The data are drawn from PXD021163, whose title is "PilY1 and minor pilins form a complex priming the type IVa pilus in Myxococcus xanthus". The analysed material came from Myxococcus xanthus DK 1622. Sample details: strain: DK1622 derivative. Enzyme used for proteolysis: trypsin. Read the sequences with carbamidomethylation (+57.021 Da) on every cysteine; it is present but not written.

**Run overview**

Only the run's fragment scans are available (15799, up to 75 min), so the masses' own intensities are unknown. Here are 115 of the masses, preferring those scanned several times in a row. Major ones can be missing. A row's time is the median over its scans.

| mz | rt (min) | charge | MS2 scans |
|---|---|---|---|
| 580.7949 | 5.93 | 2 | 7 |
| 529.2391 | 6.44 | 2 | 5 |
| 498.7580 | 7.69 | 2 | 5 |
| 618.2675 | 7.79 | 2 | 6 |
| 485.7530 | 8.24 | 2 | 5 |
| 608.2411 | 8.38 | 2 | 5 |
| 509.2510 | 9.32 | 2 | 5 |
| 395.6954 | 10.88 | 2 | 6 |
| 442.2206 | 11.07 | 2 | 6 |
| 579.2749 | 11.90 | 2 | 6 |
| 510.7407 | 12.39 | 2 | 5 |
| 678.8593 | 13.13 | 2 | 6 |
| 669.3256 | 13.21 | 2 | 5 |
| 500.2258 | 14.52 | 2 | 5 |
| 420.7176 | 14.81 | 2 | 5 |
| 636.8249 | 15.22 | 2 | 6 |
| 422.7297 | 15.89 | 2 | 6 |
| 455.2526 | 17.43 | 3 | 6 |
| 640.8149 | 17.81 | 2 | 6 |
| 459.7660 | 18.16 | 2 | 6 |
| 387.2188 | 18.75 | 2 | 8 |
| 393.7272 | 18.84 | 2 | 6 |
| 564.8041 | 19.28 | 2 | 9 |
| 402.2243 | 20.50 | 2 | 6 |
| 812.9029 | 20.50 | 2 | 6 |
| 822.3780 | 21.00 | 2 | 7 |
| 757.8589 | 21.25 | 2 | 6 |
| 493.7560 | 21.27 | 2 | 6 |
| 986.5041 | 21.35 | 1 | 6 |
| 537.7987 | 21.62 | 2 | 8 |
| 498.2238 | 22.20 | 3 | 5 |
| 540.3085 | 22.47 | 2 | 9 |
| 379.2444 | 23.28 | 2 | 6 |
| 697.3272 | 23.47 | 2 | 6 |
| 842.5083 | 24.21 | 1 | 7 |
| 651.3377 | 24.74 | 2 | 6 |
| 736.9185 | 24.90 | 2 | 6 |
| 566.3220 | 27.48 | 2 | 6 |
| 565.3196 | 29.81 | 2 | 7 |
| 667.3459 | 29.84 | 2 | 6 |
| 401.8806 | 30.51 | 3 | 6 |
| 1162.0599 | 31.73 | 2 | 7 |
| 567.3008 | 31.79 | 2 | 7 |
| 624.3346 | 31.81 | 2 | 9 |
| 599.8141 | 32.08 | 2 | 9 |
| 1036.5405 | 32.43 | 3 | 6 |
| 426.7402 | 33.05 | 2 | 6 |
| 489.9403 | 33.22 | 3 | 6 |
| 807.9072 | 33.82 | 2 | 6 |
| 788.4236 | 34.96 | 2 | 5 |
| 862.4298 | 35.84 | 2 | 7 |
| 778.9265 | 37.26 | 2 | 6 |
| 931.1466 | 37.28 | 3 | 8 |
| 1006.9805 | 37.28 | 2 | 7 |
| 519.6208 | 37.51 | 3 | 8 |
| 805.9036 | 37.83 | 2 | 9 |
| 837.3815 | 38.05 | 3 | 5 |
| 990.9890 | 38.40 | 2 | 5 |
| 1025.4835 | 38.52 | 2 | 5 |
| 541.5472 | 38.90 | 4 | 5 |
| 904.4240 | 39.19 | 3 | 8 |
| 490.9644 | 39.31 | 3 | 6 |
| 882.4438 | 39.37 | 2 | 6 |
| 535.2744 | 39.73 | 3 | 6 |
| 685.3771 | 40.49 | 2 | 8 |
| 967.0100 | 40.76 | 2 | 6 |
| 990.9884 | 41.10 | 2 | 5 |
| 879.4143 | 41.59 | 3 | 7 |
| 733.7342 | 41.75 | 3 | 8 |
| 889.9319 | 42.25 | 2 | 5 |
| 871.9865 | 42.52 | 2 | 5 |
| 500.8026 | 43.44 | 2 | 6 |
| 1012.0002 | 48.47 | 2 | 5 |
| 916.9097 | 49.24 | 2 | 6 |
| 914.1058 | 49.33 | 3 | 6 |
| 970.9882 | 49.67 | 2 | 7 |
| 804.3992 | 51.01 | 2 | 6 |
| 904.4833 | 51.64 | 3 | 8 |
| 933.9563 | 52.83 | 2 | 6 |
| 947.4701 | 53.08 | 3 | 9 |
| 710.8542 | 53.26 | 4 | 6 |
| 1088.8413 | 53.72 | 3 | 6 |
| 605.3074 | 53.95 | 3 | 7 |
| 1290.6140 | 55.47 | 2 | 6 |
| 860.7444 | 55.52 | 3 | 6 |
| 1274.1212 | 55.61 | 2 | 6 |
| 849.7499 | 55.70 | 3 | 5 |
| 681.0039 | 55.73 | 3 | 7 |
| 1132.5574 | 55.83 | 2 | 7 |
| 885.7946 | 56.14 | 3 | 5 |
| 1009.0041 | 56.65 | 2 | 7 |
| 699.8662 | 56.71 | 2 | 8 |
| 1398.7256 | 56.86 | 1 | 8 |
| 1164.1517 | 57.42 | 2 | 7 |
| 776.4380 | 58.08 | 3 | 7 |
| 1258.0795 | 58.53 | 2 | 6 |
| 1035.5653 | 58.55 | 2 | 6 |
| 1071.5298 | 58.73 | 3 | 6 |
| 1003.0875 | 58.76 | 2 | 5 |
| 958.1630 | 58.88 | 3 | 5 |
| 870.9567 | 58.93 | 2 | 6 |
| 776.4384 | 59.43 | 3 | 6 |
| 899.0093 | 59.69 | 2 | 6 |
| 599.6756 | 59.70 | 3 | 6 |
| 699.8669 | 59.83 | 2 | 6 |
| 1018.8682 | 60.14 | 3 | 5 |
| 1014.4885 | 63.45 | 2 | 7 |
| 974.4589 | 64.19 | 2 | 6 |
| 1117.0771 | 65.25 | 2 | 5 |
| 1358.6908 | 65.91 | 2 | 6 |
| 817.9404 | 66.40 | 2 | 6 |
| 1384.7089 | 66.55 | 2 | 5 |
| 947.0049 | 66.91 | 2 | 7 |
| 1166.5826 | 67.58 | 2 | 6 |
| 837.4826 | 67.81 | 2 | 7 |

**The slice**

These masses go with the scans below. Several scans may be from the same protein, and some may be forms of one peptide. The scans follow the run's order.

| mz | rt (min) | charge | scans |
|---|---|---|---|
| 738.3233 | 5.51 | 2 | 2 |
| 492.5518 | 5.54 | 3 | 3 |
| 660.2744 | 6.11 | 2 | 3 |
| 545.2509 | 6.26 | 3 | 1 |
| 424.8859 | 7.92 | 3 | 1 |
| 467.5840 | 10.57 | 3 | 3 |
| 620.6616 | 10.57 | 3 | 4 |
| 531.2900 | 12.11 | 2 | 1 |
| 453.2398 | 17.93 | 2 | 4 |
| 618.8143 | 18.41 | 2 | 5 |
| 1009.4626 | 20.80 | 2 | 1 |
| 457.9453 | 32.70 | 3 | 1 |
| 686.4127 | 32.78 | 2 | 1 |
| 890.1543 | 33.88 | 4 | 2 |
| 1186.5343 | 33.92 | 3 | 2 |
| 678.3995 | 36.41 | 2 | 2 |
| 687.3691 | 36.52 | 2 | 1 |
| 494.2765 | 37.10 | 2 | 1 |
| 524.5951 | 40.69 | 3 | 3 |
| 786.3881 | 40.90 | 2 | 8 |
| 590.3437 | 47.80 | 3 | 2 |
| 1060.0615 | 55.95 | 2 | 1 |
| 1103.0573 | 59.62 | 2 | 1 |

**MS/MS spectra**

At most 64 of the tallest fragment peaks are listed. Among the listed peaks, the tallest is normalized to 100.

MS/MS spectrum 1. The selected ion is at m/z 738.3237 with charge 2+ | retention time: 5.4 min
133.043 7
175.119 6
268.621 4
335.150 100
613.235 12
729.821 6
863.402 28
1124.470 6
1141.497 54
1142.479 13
Rank 1: RGGAPTHADYDCR 90%
Marked peaks: 133.043 = Imm-C(cam), 175.119 = y(1), 335.150 = y(2), 613.235 = y(4), 729.821 = precursor-NH3(2+), 863.402 = b(9), 1124.470 = b(11)-NH3, 1141.497 = b(11)

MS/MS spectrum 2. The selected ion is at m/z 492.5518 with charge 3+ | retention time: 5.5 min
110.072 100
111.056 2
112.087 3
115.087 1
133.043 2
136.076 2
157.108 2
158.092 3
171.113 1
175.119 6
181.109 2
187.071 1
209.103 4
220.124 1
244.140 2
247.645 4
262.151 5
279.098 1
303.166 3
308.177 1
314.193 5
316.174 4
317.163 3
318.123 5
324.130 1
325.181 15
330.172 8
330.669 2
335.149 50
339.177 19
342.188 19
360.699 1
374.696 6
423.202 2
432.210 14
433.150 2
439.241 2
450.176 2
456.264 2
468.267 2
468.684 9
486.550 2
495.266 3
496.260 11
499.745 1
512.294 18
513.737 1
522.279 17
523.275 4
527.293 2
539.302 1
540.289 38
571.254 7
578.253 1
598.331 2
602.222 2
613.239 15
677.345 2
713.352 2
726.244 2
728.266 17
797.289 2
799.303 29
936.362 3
The same neutral mass as scan 1, at another charge and at about the same time. The peaks in common include that scan's y(1), y(2) and y(4).
Rank 1: RGGAPTHADYDCR 99%
Marked peaks: 110.072 = Imm-H, 112.087 = Imm-R-NH3, 133.043 = Imm-C(cam), 136.076 = Imm-Y, 157.108 = y(1)-H2O, 158.092 = y(1)-NH3, 175.119 = y(1), 181.109 = int HA-CO, 187.071 = int AD, 209.103 = int HA, 220.124 = b(5)(2+), 279.098 = int DY, 314.193 = a(4), 318.123 = y(2)-NH3, 324.130 = int HAD, 330.172 = b(7)-H2O(2+), 335.149 = y(2), 339.177 = b(7)(2+), 342.188 = b(4), 374.696 = b(8)(2+), 423.202 = b(9)-H2O(2+), 432.210 = b(9)(2+), 433.150 = y(3)-NH3, 439.241 = b(5), 450.176 = y(3), 468.684 = y(7)(2+), 486.550 = precursor-H2O(3+), 512.294 = a(6), 513.737 = b(10)(2+), 522.279 = b(6)-H2O, 540.289 = b(6), 571.254 = b(11)(2+), 613.239 = y(4), 677.345 = b(7), 728.266 = y(5), 799.303 = y(6), 936.362 = y(7)

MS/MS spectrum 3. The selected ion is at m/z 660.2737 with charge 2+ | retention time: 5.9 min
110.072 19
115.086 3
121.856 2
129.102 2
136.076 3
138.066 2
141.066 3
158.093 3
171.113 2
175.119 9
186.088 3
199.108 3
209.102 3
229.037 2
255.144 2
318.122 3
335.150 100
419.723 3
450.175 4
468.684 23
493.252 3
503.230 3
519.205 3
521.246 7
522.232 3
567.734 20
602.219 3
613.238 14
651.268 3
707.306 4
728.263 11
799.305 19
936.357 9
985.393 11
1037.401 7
Against scan 1, the neutral mass is about 156.10 Da lighter. Shared peaks include scan 1's y(1), y(2) and y(4). Moved by the same mass: scan 1's b(9) to 707.306 (b(8) here), b(11) to 985.393 (b(10) here).
Rank 1: GGAPTHADYDCR 99%
Marked peaks: 110.072 = Imm-H, 136.076 = Imm-Y, 158.093 = a(3), 171.113 = int PT-CO, 175.119 = y(1), 186.088 = b(3), 199.108 = int PT, 209.102 = int HA, 318.122 = y(2)-NH3, 335.150 = y(2), 450.175 = y(3), 468.684 = y(7)(2+), 493.252 = a(6), 503.230 = b(6)-H2O, 519.205 = y(8)(2+), 521.246 = b(6), 522.232 = int PTHAD, 567.734 = y(9)(2+), 613.238 = y(4), 651.268 = precursor-H2O(2+), 707.306 = b(8), 728.263 = y(5), 799.305 = y(6), 936.357 = y(7), 985.393 = b(10), 1037.401 = y(8)

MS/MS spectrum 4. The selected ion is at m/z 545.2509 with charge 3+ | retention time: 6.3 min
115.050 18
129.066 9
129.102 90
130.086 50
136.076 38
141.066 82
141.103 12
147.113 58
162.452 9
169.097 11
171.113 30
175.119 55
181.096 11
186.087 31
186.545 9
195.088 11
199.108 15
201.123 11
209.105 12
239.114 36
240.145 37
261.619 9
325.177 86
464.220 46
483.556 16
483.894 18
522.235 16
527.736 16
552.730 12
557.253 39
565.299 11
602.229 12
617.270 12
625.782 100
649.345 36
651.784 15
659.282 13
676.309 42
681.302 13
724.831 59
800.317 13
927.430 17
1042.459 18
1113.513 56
Relative to scan 3, the neutral mass is about 314.20 Da heavier. Shared peaks include that scan's b(3). Shifted by that mass, divided by the ion's charge: that scan's y(2) to 649.345 (y(5) here), y(4) to 927.430 (y(7) here), y(5) to 1042.459 (y(8) here), y(6) to 1113.513 (y(9) here), y(7)(2+) to 625.782 (y(10)(2+) here).
Rank 1: GGAPTHADYDCRSVK 99%
Marked peaks: 115.050 = b(2), 129.066 = int GA, 129.102 = y(1)-H2O, 130.086 = y(1)-NH3, 136.076 = Imm-Y, 141.103 = int AP-CO, 147.113 = y(1), 169.097 = int AP, 171.113 = int PT-CO, 181.096 = int PT-H2O, 186.087 = b(3), 199.108 = int PT, 209.105 = int HA, 239.114 = int TH, 325.177 = y(5)(2+), 464.220 = y(7)(2+), 483.556 = y(12)(3+), 483.894 = y(12)(3+) isotope, 557.253 = y(9)(2+), 617.270 = y(10)-NH3(2+), 625.782 = y(10)(2+), 649.345 = y(5), 676.309 = y(11)(2+), 724.831 = y(12)(2+), 927.430 = y(7), 1042.459 = y(8), 1113.513 = y(9)

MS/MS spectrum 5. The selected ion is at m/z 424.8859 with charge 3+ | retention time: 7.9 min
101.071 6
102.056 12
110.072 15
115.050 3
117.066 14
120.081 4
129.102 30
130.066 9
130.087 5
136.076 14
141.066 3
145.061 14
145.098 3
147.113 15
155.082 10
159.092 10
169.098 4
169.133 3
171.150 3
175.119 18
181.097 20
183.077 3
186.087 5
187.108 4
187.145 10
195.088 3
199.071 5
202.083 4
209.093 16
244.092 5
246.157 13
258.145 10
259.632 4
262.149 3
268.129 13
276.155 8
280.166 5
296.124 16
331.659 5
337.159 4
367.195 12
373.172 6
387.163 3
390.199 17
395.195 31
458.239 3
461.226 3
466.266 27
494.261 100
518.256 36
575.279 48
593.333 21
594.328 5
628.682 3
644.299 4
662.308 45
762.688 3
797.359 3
Rank 1: DTPVVVSGGANEK 99%
Marked peaks: 102.056 = Imm-E, 115.050 = int GG, 117.066 = int SG-CO, 129.102 = y(1)-H2O, 130.066 = y(2)-NH3(2+), 130.087 = y(1)-NH3, 145.061 = int SG, 147.113 = y(1), 169.098 = int VS-H2O, 186.087 = int AN, 187.108 = int VS, 199.071 = b(2)-H2O, 202.083 = int SGG, 244.092 = int NE, 258.145 = y(2)-H2O, 259.632 = y(5)(2+), 276.155 = y(2), 296.124 = b(3)-H2O, 331.659 = y(7)(2+), 373.172 = y(3)-NH3, 390.199 = y(3), 395.195 = b(4)-H2O, 494.261 = b(5)-H2O, 518.256 = y(5), 575.279 = y(6), 593.333 = b(6)-H2O, 644.299 = y(7)-H2O, 662.308 = y(7)

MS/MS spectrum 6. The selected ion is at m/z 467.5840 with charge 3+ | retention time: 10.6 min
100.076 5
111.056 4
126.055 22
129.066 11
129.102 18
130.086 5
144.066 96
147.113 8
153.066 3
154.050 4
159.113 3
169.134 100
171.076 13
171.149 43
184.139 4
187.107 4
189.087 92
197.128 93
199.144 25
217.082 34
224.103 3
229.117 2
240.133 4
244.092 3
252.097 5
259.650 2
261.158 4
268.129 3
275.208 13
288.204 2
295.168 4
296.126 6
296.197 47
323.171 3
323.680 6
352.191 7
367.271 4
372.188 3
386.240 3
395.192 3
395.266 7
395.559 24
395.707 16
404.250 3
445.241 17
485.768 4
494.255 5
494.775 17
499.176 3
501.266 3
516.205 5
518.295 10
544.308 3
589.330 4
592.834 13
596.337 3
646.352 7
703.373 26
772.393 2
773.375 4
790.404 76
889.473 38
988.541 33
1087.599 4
Compared with scan 5, this peptide measures about 128.09 Da heavier. The peaks in common include scan 5's y(1). Moved by the same mass, divided by the ion's charge: scan 5's y(2) to 404.250 (y(3) here), y(3) to 518.295 (y(4) here), y(5) to 646.352 (y(6) here), y(5)(2+) to 323.680 (y(6)(2+) here), y(6) to 703.373 (y(7) here).
Rank 1: DTPVVVSGGANEKK 99%
Marked peaks: 129.066 = int GA, 129.102 = y(1)-H2O, 130.086 = y(1)-NH3, 147.113 = y(1), 159.113 = int VS-CO, 169.134 = int PV-CO, 171.149 = int VV-CO, 187.107 = int VS, 189.087 = a(2), 197.128 = int PV, 199.144 = int VV, 217.082 = b(2), 244.092 = int NE, 259.650 = y(4)(2+), 275.208 = y(2), 295.168 = y(5)(2+), 296.126 = b(3)-H2O, 296.197 = int PVV, 323.680 = y(6)(2+), 352.191 = y(7)(2+), 372.188 = int NEK, 386.240 = y(3)-H2O, 395.192 = b(4)-H2O, 395.266 = int PVVV, 395.559 = y(12)(3+), 395.707 = y(8)(2+), 404.250 = y(3), 445.241 = y(9)(2+), 485.768 = y(10)-H2O(2+), 494.255 = b(5)-H2O, 494.775 = y(10)(2+), 501.266 = y(4)-NH3, 518.295 = y(4), 544.308 = y(11)(2+), 589.330 = y(5), 592.834 = y(12)(2+), 646.352 = y(6), 703.373 = y(7), 772.393 = y(8)-H2O, 773.375 = y(8)-NH3, 790.404 = y(8), 889.473 = y(9), 988.541 = y(10)

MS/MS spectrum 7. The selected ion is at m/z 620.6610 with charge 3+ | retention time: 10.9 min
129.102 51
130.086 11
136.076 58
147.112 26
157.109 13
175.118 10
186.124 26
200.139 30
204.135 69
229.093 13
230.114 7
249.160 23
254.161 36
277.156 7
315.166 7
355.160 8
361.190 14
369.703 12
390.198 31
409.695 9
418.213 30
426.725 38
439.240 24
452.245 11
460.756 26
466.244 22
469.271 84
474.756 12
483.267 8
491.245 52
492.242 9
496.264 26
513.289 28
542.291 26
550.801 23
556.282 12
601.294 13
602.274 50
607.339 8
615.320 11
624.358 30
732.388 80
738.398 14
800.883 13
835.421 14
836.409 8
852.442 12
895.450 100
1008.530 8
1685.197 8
Rank 1: RPGQGKNNIYIQTGEGK 99%
Marked peaks: 129.102 = y(1)-H2O, 130.086 = y(1)-NH3, 136.076 = Imm-Y, 147.112 = y(1), 186.124 = y(2)-H2O, 204.135 = y(2), 229.093 = int NN, 230.114 = int QT, 249.160 = int IY-CO, 254.161 = b(2), 277.156 = int IY, 315.166 = y(3)-H2O, 361.190 = b(7)-NH3(2+), 369.703 = b(7)(2+), 390.198 = y(4), 418.213 = b(8)-NH3(2+), 426.725 = b(8)(2+), 439.240 = b(4), 474.756 = b(9)-NH3(2+), 483.267 = b(9)(2+), 491.245 = y(5), 496.264 = b(5), 556.282 = b(10)-NH3(2+), 601.294 = y(6)-H2O, 602.274 = y(6)-NH3, 624.358 = b(6), 732.388 = y(7), 738.398 = b(7), 835.421 = b(8)-NH3, 852.442 = b(8), 895.450 = y(8), 1008.530 = y(9)

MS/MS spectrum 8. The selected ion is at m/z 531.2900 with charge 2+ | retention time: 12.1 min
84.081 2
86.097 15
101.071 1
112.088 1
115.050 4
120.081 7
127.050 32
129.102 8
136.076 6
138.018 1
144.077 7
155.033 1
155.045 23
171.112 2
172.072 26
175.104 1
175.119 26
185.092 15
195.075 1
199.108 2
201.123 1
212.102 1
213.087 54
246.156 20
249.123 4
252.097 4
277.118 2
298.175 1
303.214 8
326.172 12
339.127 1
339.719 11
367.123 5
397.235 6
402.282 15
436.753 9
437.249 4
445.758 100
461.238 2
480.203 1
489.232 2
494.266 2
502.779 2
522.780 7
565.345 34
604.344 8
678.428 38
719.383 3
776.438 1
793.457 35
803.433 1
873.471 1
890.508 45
Rank 1: GNPDLYVKR 99%
Marked peaks: 84.081 = Imm-K-NH3, 86.097 = Imm-L/I, 112.088 = Imm-R-NH3, 136.076 = Imm-Y, 144.077 = a(2), 155.045 = b(2)-NH3, 172.072 = b(2), 175.119 = y(1), 185.092 = int PD-CO, 212.102 = int NP, 213.087 = int PD, 252.097 = b(3)-NH3, 303.214 = y(2), 326.172 = int PDL, 339.719 = y(5)(2+), 367.123 = b(4)-NH3, 397.235 = y(6)(2+), 402.282 = y(3), 436.753 = y(7)-H2O(2+), 437.249 = y(7)-NH3(2+), 445.758 = y(7)(2+), 489.232 = int PDLY, 494.266 = y(8)-NH3(2+), 502.779 = y(8)(2+), 522.780 = precursor-NH3(2+), 565.345 = y(4), 678.428 = y(5), 776.438 = y(6)-NH3, 793.457 = y(6), 890.508 = y(7)

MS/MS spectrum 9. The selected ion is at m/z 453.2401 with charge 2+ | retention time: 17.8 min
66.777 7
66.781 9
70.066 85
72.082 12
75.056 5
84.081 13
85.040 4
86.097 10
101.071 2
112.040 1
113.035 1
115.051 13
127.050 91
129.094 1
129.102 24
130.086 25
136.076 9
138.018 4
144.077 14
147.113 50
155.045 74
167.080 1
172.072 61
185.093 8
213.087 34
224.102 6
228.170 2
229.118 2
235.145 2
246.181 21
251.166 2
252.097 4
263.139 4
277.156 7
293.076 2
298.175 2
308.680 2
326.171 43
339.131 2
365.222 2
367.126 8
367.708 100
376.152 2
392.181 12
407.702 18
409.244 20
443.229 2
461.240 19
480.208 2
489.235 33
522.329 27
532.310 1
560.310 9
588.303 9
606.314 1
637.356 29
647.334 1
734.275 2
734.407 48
Compared with scan 8, the neutral mass is about 156.10 Da lighter. Recurring here: that scan's b(2). Moved by the same mass: that scan's y(2) to 147.113 (y(1) here), y(3) to 246.181 (y(2) here), y(4) to 409.244 (y(3) here), y(5) to 522.329 (y(4) here), y(6) to 637.356 (y(5) here).
Rank 1: GNPDLYVK 99%
Marked peaks: 70.066 = Imm-P, 72.082 = Imm-V, 84.081 = Imm-K-NH3, 86.097 = Imm-L/I, 129.102 = y(1)-H2O, 130.086 = y(1)-NH3, 136.076 = Imm-Y, 144.077 = a(2), 147.113 = y(1), 155.045 = b(2)-NH3, 172.072 = b(2), 185.093 = int PD-CO, 213.087 = int PD, 228.170 = y(2)-H2O, 229.118 = int DL, 235.145 = int YV-CO, 246.181 = y(2), 252.097 = b(3)-NH3, 263.139 = int YV, 277.156 = int LY, 326.171 = int PDL, 367.126 = b(4)-NH3, 367.708 = y(6)(2+), 392.181 = int DLY, 409.244 = y(3), 480.208 = b(5)-NH3, 489.235 = int PDLY, 522.329 = y(4), 588.303 = int PDLYV, 637.356 = y(5), 734.407 = y(6)

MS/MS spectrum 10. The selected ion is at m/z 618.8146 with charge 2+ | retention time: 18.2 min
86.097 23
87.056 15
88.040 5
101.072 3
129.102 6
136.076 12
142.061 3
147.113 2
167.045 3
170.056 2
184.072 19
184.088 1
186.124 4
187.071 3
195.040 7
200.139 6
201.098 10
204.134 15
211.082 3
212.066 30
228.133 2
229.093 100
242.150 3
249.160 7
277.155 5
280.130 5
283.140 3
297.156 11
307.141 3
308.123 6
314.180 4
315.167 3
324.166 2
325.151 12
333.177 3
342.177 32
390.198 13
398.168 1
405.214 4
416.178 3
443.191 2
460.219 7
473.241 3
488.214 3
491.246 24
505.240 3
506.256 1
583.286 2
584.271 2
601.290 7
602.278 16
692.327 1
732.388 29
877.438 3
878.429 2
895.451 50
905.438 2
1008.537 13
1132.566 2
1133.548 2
Compared with scan 7, this peptide measures about 623.35 Da lighter. Recurring here: scan 7's y(1), y(2), y(4), y(5), y(7), y(8) and y(9). Shifted by that mass: that scan's b(8) to 229.093 (b(2) here).
Rank 1: NNIYIQTGEGK 99%
Marked peaks: 86.097 = Imm-L/I, 87.056 = a(1), 101.072 = Imm-Q, 129.102 = y(1)-H2O, 136.076 = Imm-Y, 147.113 = y(1), 186.124 = y(2)-H2O, 187.071 = int GE, 200.139 = int NI-CO, 201.098 = a(2), 204.134 = y(2), 211.082 = b(2)-H2O, 212.066 = b(2)-NH3, 228.133 = int NI, 229.093 = b(2), 242.150 = int IQ, 249.160 = int IY-CO, 277.155 = int IY, 314.180 = a(3), 315.167 = y(3)-H2O, 324.166 = b(3)-H2O, 325.151 = b(3)-NH3, 333.177 = y(3), 342.177 = b(3), 390.198 = y(4), 405.214 = int YIQ, 416.178 = int QTGE, 488.214 = b(4)-NH3, 491.246 = y(5), 505.240 = b(4), 602.278 = y(6)-NH3, 732.388 = y(7), 877.438 = y(8)-H2O, 878.429 = y(8)-NH3, 895.451 = y(8), 1008.537 = y(9)

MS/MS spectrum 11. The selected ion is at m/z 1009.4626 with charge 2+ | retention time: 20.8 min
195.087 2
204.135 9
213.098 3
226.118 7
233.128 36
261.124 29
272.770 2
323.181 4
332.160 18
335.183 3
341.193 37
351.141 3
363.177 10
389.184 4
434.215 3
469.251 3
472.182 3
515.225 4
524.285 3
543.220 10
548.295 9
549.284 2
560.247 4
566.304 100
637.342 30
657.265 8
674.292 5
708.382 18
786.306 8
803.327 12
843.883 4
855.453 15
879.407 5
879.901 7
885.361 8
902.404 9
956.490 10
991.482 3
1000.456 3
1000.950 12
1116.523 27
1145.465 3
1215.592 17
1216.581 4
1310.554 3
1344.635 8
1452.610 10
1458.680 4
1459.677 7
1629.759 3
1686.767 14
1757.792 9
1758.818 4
Rank 1: PYAGGNNEVCTFAAPQHGK 99%
Marked peaks: 195.087 = int HG, 204.135 = y(2), 226.118 = int PQ, 233.128 = a(2), 261.124 = b(2), 323.181 = y(3)-H2O, 332.160 = b(3), 341.193 = y(3), 363.177 = int PQH, 389.184 = b(4), 434.215 = int APQH, 469.251 = y(4), 543.220 = b(6)-NH3, 549.284 = y(5)-NH3, 560.247 = b(6), 566.304 = y(5), 637.342 = y(6), 657.265 = b(7)-NH3, 674.292 = b(7), 708.382 = y(7), 786.306 = b(8)-NH3, 803.327 = b(8), 843.883 = y(16)(2+), 855.453 = y(8), 879.407 = y(17)(2+), 879.901 = y(17)(2+) isotope, 885.361 = b(9)-NH3, 902.404 = b(9), 956.490 = y(9), 1000.456 = precursor-H2O(2+), 1000.950 = precursor-NH3(2+), 1116.523 = y(10), 1145.465 = b(11)-H2O, 1215.592 = y(11), 1310.554 = b(12), 1344.635 = y(12), 1452.610 = b(14), 1458.680 = y(13), 1459.677 = y(13) isotope, 1629.759 = y(15), 1686.767 = y(16), 1757.792 = y(17)

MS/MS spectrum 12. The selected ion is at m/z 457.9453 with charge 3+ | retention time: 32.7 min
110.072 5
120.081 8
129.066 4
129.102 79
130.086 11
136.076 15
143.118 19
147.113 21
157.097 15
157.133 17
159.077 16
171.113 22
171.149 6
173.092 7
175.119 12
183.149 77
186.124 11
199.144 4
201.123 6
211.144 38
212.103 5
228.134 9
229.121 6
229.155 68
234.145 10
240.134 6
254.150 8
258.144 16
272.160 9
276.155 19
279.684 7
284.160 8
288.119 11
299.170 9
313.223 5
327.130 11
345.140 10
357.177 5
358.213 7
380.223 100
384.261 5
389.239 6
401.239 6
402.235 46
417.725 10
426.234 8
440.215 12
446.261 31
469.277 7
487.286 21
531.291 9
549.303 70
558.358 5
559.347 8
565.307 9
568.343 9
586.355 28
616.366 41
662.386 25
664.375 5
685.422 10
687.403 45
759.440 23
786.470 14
Rank 1: GKSTIVVAGIGIEK 99%
Marked peaks: 129.102 = y(1)-H2O, 130.086 = y(1)-NH3, 147.113 = y(1), 186.124 = b(2), 228.134 = int VAG, 258.144 = y(2)-H2O, 276.155 = y(2), 299.170 = int AGIG, 357.177 = b(4)-NH3, 389.239 = y(3), 401.239 = int STIV, 446.261 = y(4), 469.277 = b(5)-H2O, 487.286 = b(5), 558.358 = a(6), 559.347 = y(5), 568.343 = b(6)-H2O, 586.355 = b(6), 616.366 = y(6), 685.422 = b(7), 687.403 = y(7), 786.470 = y(8)

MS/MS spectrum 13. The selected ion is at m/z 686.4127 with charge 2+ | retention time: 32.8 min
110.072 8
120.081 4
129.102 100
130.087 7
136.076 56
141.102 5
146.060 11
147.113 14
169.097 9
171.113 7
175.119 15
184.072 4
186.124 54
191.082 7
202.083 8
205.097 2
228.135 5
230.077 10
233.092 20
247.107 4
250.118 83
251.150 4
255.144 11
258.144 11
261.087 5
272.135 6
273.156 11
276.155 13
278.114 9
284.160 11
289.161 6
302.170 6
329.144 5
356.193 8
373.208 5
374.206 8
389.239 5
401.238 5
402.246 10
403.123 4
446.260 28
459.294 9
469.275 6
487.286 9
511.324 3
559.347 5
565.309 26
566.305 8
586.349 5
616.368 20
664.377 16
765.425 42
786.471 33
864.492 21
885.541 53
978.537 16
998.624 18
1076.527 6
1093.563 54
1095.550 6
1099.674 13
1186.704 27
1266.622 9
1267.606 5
Same neutral mass as scan 12, in a different charge state and at about the same time. Recurring here: scan 12's b(5), y(1), y(2), y(3), y(4), y(5), y(6) and y(8).
Rank 1: GKSTIVVAGIGIEK 99%
Marked peaks: 129.102 = y(1)-H2O, 130.087 = y(1)-NH3, 147.113 = y(1), 169.097 = b(2)-NH3, 186.124 = b(2), 228.135 = int VAG, 255.144 = b(3)-H2O, 258.144 = y(2)-H2O, 273.156 = b(3), 276.155 = y(2), 284.160 = int STI-H2O, 302.170 = int STI, 356.193 = b(4)-H2O, 374.206 = b(4), 389.239 = y(3), 401.238 = int STIV, 446.260 = y(4), 459.294 = a(5), 469.275 = b(5)-H2O, 487.286 = b(5), 559.347 = y(5), 616.368 = y(6), 786.471 = y(8), 885.541 = y(9), 998.624 = y(10), 1099.674 = y(11), 1186.704 = y(12)
Looks chimeric with: NYDNVTVYLNR/2 at m/z 685.84, with 175.119 = y(1), 278.114 = b(2), 289.161 = y(2), 402.246 = y(3), 565.309 = y(4), 664.377 = y(5), 765.425 = y(6), 864.492 = y(7), 978.537 = y(8), 1093.563 = y(9)

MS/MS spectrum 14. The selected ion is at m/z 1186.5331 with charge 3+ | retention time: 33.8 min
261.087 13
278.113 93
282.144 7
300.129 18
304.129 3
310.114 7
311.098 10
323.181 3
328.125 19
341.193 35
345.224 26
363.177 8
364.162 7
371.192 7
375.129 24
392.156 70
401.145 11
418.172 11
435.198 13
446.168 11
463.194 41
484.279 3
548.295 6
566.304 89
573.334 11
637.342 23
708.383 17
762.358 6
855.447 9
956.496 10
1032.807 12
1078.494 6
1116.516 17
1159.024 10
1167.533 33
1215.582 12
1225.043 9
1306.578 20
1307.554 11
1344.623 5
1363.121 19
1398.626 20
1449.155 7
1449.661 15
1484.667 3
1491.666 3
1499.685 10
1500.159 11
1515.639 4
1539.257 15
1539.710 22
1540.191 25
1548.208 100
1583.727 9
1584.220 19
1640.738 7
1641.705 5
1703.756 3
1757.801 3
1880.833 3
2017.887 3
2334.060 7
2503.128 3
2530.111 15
Compared with scan 11, this peptide measures about 1539.67 Da heavier. Shared peaks include scan 11's y(6), y(7), y(8), y(9), y(10), y(11), y(12) and y(17).
Rank 1: YNNAPTTALYDCRPYAGGNNEVCTFAAPQHGK 99%
Marked peaks: 261.087 = b(2)-NH3, 278.113 = b(2), 300.129 = int NNA, 323.181 = y(3)-H2O, 341.193 = y(3), 363.177 = int PQH, 364.162 = a(3), 371.192 = int APTT, 375.129 = b(3)-NH3, 392.156 = b(3), 435.198 = a(4), 446.168 = b(4)-NH3, 463.194 = b(4), 484.279 = int PTTAL, 566.304 = y(5), 637.342 = y(6), 708.383 = y(7), 855.447 = y(8), 956.496 = y(9), 1116.516 = y(10), 1159.024 = y(21)-NH3(2+), 1167.533 = y(21)(2+), 1215.582 = y(11), 1225.043 = y(22)(2+), 1306.578 = y(23)(2+), 1344.623 = y(12), 1363.121 = y(24)(2+), 1398.626 = y(25)(2+), 1449.155 = y(26)(2+), 1449.661 = y(26)(2+) isotope, 1499.685 = y(27)(2+), 1539.710 = y(28)-NH3(2+), 1548.208 = y(28)(2+), 1583.727 = y(29)(2+), 1584.220 = y(29)(2+) isotope, 1640.738 = y(30)(2+), 1757.801 = y(17), 2334.060 = y(21)

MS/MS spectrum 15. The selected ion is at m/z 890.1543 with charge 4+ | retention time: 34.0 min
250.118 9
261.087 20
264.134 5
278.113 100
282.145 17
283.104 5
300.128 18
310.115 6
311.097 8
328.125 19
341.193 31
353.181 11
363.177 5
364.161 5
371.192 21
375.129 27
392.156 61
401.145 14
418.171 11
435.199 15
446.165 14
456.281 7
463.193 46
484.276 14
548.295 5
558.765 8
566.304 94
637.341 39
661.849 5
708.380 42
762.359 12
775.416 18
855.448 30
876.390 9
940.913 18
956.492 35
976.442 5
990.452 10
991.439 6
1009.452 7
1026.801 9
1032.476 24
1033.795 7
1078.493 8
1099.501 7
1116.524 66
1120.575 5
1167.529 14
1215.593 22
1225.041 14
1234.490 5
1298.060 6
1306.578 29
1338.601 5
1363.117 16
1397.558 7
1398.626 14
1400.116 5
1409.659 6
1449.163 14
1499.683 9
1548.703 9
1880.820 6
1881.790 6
Same neutral mass as scan 14, in a different charge state and at about the same time. Recurring here: scan 14's y(11), y(21)(2+), y(22)(2+), y(23)(2+), y(24)(2+), y(25)(2+), y(26)(2+) and y(27)(2+).
Rank 1: YNNAPTTALYDCRPYAGGNNEVCTFAAPQHGK 99%
Marked peaks: 250.118 = a(2), 261.087 = b(2)-NH3, 278.113 = b(2), 300.128 = int NNA, 341.193 = y(3), 363.177 = int PQH, 364.161 = a(3), 371.192 = int APTT, 375.129 = b(3)-NH3, 392.156 = b(3), 435.199 = a(4), 446.165 = b(4)-NH3, 463.193 = b(4), 484.276 = int PTTAL, 558.765 = y(10)(2+), 566.304 = y(5), 637.341 = y(6), 708.380 = y(7), 855.448 = y(8), 956.492 = y(9), 1009.452 = y(19)(2+), 1032.476 = y(28)(3+), 1099.501 = y(10)-NH3, 1116.524 = y(10), 1167.529 = y(21)(2+), 1215.593 = y(11), 1225.041 = y(22)(2+), 1298.060 = y(23)-NH3(2+), 1306.578 = y(23)(2+), 1363.117 = y(24)(2+), 1398.626 = y(25)(2+), 1449.163 = y(26)(2+), 1499.683 = y(27)(2+)

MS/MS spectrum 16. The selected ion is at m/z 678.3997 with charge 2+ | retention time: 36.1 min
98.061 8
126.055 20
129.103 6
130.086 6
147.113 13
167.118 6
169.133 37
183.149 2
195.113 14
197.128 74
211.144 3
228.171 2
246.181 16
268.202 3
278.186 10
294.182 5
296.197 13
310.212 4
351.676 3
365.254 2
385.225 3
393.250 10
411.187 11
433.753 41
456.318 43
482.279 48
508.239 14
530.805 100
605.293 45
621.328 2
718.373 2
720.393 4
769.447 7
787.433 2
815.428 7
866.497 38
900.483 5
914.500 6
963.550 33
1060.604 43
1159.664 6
Rank 1: VPVPPPPTDPIVK 99%
Marked peaks: 129.103 = y(1)-H2O, 130.086 = y(1)-NH3, 147.113 = y(1), 167.118 = int PP-CO, 169.133 = a(2), 183.149 = int PI-CO, 195.113 = int PP, 197.128 = b(2), 211.144 = int PI, 228.171 = y(2)-H2O, 246.181 = y(2), 268.202 = a(3), 278.186 = b(3)-H2O, 294.182 = int PVP, 296.197 = b(3), 310.212 = int PIV, 365.254 = a(4), 385.225 = y(7)(2+), 393.250 = b(4), 411.187 = int PPTD, 433.753 = y(8)(2+), 456.318 = y(4), 482.279 = y(9)(2+), 508.239 = int PPPTD, 530.805 = y(10)(2+), 605.293 = int PPPPTD, 621.328 = int PPTDPI, 769.447 = y(7), 866.497 = y(8), 900.483 = b(9), 963.550 = y(9), 1060.604 = y(10), 1159.664 = y(11)

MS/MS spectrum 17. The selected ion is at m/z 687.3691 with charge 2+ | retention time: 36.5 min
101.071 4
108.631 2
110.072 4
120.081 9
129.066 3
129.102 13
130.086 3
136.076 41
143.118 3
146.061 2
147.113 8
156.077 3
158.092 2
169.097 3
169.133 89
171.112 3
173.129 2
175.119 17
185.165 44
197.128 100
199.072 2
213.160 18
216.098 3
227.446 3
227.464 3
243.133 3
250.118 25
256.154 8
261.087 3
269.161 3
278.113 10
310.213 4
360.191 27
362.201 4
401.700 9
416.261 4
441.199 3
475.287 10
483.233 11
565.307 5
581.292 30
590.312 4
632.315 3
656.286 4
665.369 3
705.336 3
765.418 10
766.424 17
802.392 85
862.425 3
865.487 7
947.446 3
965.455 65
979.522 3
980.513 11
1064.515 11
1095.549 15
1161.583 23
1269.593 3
Rank 1: VLPVYPDDLSQK 99%
Marked peaks: 101.071 = Imm-Q, 129.102 = y(1)-H2O, 130.086 = y(1)-NH3, 136.076 = Imm-Y, 147.113 = y(1), 169.133 = int PV-CO, 185.165 = a(2), 197.128 = int PV, 213.160 = b(2), 216.098 = int SQ, 310.213 = b(3), 360.191 = int PVY, 362.201 = y(3), 401.700 = y(7)(2+), 441.199 = int PDDL, 475.287 = y(4), 483.233 = y(8)(2+), 581.292 = y(10)(2+), 590.312 = y(5), 656.286 = int PDDLSQ, 705.336 = y(6), 802.392 = y(7), 947.446 = y(8)-H2O, 965.455 = y(8), 1064.515 = y(9), 1161.583 = y(10)

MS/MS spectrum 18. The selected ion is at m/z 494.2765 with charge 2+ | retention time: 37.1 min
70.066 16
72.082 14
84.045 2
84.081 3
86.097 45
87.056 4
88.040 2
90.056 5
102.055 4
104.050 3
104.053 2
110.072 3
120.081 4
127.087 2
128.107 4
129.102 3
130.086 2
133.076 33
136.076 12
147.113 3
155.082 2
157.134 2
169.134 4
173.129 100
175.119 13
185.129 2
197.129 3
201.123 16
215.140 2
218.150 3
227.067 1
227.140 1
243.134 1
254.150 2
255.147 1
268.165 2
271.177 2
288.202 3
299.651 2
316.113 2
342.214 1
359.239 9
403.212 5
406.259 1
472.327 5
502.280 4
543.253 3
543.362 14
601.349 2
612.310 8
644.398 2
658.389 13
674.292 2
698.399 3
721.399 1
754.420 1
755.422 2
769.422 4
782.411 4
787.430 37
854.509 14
Rank 1: SIEDALAIR 99%
Marked peaks: 84.045 = Imm-E-H2O, 86.097 = Imm-L/I, 88.040 = Imm-D, 102.055 = Imm-E, 157.134 = int AL-CO, 173.129 = a(2), 175.119 = y(1), 185.129 = int AL, 201.123 = b(2), 215.140 = int IE-CO, 243.134 = int IE, 271.177 = y(2)-NH3, 288.202 = y(2), 316.113 = int EDA, 342.214 = y(3)-NH3, 359.239 = y(3), 472.327 = y(4), 543.362 = y(5), 658.389 = y(6), 769.422 = y(7)-H2O, 787.430 = y(7)

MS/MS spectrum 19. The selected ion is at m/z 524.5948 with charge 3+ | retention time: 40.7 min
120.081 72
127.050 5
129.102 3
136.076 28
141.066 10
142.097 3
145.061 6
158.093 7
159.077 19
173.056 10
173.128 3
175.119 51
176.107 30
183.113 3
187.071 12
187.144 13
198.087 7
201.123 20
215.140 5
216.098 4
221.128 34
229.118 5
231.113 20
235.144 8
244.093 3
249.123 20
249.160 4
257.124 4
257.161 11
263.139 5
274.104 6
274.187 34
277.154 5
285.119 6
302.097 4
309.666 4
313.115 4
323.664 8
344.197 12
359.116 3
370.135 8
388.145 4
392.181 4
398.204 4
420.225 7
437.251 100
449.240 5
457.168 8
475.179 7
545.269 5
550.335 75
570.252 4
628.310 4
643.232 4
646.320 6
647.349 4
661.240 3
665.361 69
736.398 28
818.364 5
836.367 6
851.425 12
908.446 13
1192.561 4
Rank 1: FTLSGGTGDADLYVR 99%
Marked peaks: 120.081 = Imm-F, 127.050 = int SG-H2O, 136.076 = Imm-Y, 141.066 = int GT-H2O, 145.061 = int SG, 158.093 = y(1)-NH3, 159.077 = int GT, 173.056 = int GD, 173.128 = int LS-CO, 175.119 = y(1), 183.113 = int LS-H2O, 187.071 = int DA, 187.144 = int TL-CO, 198.087 = int GGT-H2O, 201.123 = int LS, 215.140 = int TL, 216.098 = int GGT, 221.128 = a(2), 229.118 = int DL, 231.113 = b(2)-H2O, 235.144 = int YV-CO, 244.093 = int GDA, 249.123 = b(2), 249.160 = int LY-CO, 257.161 = y(2)-NH3, 263.139 = int YV, 274.104 = int TGD, 274.187 = y(2), 277.154 = int LY, 302.097 = int DAD, 344.197 = b(3)-H2O, 359.116 = int GDAD, 392.181 = int DLY, 420.225 = y(3)-NH3, 437.251 = y(3), 449.240 = b(4), 545.269 = b(6)-H2O, 550.335 = y(4), 646.320 = b(7)-H2O, 647.349 = y(5)-H2O, 665.361 = y(5), 736.398 = y(6), 818.364 = b(9)-H2O, 851.425 = y(7), 908.446 = y(8), 1192.561 = y(12)-H2O

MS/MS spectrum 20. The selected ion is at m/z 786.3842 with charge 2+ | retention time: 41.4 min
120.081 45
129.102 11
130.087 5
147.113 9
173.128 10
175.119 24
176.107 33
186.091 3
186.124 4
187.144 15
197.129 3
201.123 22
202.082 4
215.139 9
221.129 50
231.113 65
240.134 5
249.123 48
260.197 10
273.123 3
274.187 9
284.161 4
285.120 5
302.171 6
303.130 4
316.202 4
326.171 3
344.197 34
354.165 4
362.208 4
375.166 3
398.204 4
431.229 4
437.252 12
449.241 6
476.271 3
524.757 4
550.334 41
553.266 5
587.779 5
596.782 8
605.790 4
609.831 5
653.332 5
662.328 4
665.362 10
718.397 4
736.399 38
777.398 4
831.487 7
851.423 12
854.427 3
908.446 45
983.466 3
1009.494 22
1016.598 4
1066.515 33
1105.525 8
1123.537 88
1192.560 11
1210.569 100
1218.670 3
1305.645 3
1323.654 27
The same neutral mass as scan 19, at another charge. Shared peaks include scan 19's y(1), y(2), y(3), y(4), y(5), y(6), y(7) and y(8).
Rank 1: FTLSGGTGDADLYVR 90%
Marked peaks: 120.081 = Imm-F, 173.128 = int LS-CO, 175.119 = y(1), 187.144 = int TL-CO, 197.129 = int TL-H2O, 201.123 = int LS, 202.082 = int SGG, 215.139 = int TL, 221.129 = a(2), 231.113 = b(2)-H2O, 249.123 = b(2), 274.187 = y(2), 284.161 = int TLS-H2O, 302.171 = int TLS, 303.130 = int SGGT, 344.197 = b(3)-H2O, 362.208 = b(3), 431.229 = b(4)-H2O, 437.252 = y(3), 449.241 = b(4), 524.757 = y(10)-H2O(2+), 550.334 = y(4), 553.266 = y(11)-H2O(2+), 596.782 = y(12)-H2O(2+), 605.790 = y(12)(2+), 653.332 = y(13)-H2O(2+), 662.328 = y(13)(2+), 665.362 = y(5), 736.399 = y(6), 851.423 = y(7), 908.446 = y(8), 1009.494 = y(9), 1066.515 = y(10), 1105.525 = y(11)-H2O, 1123.537 = y(11), 1192.560 = y(12)-H2O, 1210.569 = y(12), 1305.645 = y(13)-H2O, 1323.654 = y(13)

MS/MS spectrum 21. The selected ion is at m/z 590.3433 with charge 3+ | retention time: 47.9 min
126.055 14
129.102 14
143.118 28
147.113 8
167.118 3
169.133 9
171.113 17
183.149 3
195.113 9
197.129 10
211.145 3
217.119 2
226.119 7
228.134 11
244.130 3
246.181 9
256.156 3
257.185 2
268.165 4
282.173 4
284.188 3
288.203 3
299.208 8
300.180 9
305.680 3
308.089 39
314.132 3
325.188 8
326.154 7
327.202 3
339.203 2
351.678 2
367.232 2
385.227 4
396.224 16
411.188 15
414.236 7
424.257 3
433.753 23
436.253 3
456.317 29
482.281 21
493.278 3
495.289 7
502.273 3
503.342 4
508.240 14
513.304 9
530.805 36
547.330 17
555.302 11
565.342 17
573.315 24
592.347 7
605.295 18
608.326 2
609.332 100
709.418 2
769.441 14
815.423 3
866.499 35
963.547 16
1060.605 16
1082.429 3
Compared with scan 16, this peptide measures about 413.22 Da heavier. The peaks in common include that scan's y(7), y(7)(2+), y(8), y(8)(2+), y(9), y(9)(2+), y(10) and y(10)(2+). Shifted by that mass: that scan's b(3) to 709.418 (b(8) here).
Rank 1: AVGVSVPVPPPPTDPIVK 99%
Marked peaks: 129.102 = y(1)-H2O, 143.118 = a(2), 147.113 = y(1), 167.118 = int PP-CO, 169.133 = int VP-CO, 171.113 = b(2), 183.149 = int PI-CO, 195.113 = int PP, 197.129 = int VP, 211.145 = int PI, 226.119 = int GVS-H2O, 228.134 = b(3), 244.130 = int GVS, 246.181 = y(2), 299.208 = a(4), 314.132 = int PTD, 327.202 = b(4), 385.227 = y(7)(2+), 396.224 = b(5)-H2O, 411.188 = int PPTD, 414.236 = b(5), 433.753 = y(8)(2+), 456.317 = y(4), 482.281 = y(9)(2+), 495.289 = b(6)-H2O, 508.240 = int PPPTD, 513.304 = b(6), 530.805 = y(10)(2+), 592.347 = b(7)-H2O, 605.295 = int PPPPTD, 709.418 = b(8), 769.441 = y(7), 866.499 = y(8), 963.547 = y(9), 1060.605 = y(10)

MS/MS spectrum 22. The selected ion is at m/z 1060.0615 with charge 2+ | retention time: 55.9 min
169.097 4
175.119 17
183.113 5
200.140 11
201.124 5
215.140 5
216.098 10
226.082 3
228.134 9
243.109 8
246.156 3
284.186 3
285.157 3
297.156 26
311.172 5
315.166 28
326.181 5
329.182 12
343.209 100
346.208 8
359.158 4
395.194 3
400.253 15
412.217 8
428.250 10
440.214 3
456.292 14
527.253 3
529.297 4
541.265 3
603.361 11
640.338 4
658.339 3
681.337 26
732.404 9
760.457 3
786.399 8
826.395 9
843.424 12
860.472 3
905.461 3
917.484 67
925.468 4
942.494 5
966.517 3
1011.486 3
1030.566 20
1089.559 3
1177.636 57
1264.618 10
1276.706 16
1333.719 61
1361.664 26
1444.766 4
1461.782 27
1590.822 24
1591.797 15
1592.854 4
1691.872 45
Rank 1: VTNITEQGVFIGQEFIPAR 99%
Marked peaks: 169.097 = int PA, 175.119 = y(1), 183.113 = b(2)-H2O, 200.140 = int NI-CO, 201.124 = b(2), 215.140 = int IT, 216.098 = int TN, 228.134 = int NI, 246.156 = y(2), 285.157 = int QGV, 297.156 = b(3)-H2O, 311.172 = int TNI-H2O, 315.166 = b(3), 326.181 = y(3)-NH3, 329.182 = int TNI, 343.209 = y(3), 359.158 = int TEQ, 400.253 = a(4), 428.250 = b(4), 456.292 = y(4), 529.297 = b(5), 603.361 = y(5), 658.339 = b(6), 732.404 = y(6), 786.399 = b(7), 826.395 = b(8)-NH3, 843.424 = b(8), 917.484 = y(8), 925.468 = b(9)-NH3, 942.494 = b(9), 1030.566 = y(9), 1089.559 = b(10), 1177.636 = y(10), 1276.706 = y(11), 1333.719 = y(12), 1444.766 = y(13)-NH3, 1461.782 = y(13), 1590.822 = y(14), 1691.872 = y(15)

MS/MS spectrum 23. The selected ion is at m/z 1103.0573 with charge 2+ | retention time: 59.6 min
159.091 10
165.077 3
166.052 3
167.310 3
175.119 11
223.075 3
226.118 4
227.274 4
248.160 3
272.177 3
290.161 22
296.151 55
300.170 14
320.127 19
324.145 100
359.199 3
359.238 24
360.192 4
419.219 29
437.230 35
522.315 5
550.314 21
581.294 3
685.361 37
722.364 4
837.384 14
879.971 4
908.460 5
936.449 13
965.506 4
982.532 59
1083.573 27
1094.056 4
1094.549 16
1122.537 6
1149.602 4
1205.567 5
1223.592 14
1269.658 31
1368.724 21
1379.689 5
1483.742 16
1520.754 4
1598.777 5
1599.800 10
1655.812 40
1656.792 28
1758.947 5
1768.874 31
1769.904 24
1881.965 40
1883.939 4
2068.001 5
Rank 1: HWLIGDDVWTPSIPNDALR 99%
Marked peaks: 159.091 = Imm-W, 175.119 = y(1), 272.177 = int WL-CO, 296.151 = a(2), 300.170 = int WL, 324.145 = b(2), 359.238 = y(3), 419.219 = b(3)-H2O, 437.230 = b(3), 522.315 = a(4), 550.314 = b(4), 685.361 = y(6), 722.364 = b(6), 837.384 = b(7), 908.460 = a(8), 936.449 = b(8), 965.506 = y(9)-NH3, 982.532 = y(9), 1083.573 = y(10), 1094.056 = precursor-H2O(2+), 1094.549 = precursor-NH3(2+), 1122.537 = b(9), 1205.567 = b(10)-H2O, 1223.592 = b(10), 1269.658 = y(11), 1368.724 = y(12), 1483.742 = y(13), 1520.754 = b(13), 1598.777 = y(14), 1599.800 = b(14)-H2O, 1655.812 = y(15), 1768.874 = y(16), 1881.965 = y(17)

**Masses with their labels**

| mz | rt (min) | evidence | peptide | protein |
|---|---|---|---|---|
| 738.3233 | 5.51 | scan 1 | RGGAPTHADYDCR | fibA |
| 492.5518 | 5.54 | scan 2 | RGGAPTHADYDCR | fibA |
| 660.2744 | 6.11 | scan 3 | GGAPTHADYDCR | fibA |
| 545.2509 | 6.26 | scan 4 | GGAPTHADYDCRSVK | fibA |
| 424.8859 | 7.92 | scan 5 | DTPVVVSGGANEK | fibA |
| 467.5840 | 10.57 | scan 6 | DTPVVVSGGANEKK | fibA |
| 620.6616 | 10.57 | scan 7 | RPGQGKNNIYIQTGEGK | fibA |
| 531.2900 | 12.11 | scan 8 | GNPDLYVKR | fibA |
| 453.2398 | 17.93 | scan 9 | GNPDLYVK | fibA |
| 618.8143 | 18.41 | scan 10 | NNIYIQTGEGK | fibA |
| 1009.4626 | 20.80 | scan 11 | PYAGGNNEVCTFAAPQHGK | fibA |
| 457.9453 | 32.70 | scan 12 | GKSTIVVAGIGIEK | fibA |
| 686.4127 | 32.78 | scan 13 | GKSTIVVAGIGIEK | fibA |
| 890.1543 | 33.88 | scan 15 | YNNAPTTALYDCRPYAGGNNEVCTFAAPQHGK | fibA |
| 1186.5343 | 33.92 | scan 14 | YNNAPTTALYDCRPYAGGNNEVCTFAAPQHGK | fibA |
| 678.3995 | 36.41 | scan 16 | VPVPPPPTDPIVK | fibA |
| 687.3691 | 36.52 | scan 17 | VLPVYPDDLSQK | NADH:ubiquinone reductase (non-electrogenic) (Q1DCC4) |
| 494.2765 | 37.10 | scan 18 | SIEDALAIR | NADH:ubiquinone reductase (non-electrogenic) (Q1DCC4) |
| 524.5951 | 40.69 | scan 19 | FTLSGGTGDADLYVR | fibA |
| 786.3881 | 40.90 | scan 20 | FTLSGGTGDADLYVR | fibA |
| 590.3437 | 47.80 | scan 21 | AVGVSVPVPPPPTDPIVK | fibA |
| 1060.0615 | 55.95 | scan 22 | VTNITEQGVFIGQEFIPAR | NADH:ubiquinone reductase (non-electrogenic) (Q1DCC4) |
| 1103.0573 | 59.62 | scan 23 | HWLIGDDVWTPSIPNDALR | fibA |

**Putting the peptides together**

- Scans 1, 2, 3, 4, 5, 6, 7, 8, 9, 10, 11, 12, 13, 14, 15, 16, 19, 20, 21 and 23: 16 peptides of Matrix-associated zinc metalloprotease FibA (fibA, Q1CZD2). These scans cover residues 389-407, 454-467, 515-546, 561-607 and 661-701 of its 744 residues.
- Scans 17, 18 and 22: 3 peptides of NADH:ubiquinone reductase (non-electrogenic) (MXAN_1442, Q1DCC4). These scans cover residues 131-139, 211-222 and 240-258 of its 461 residues.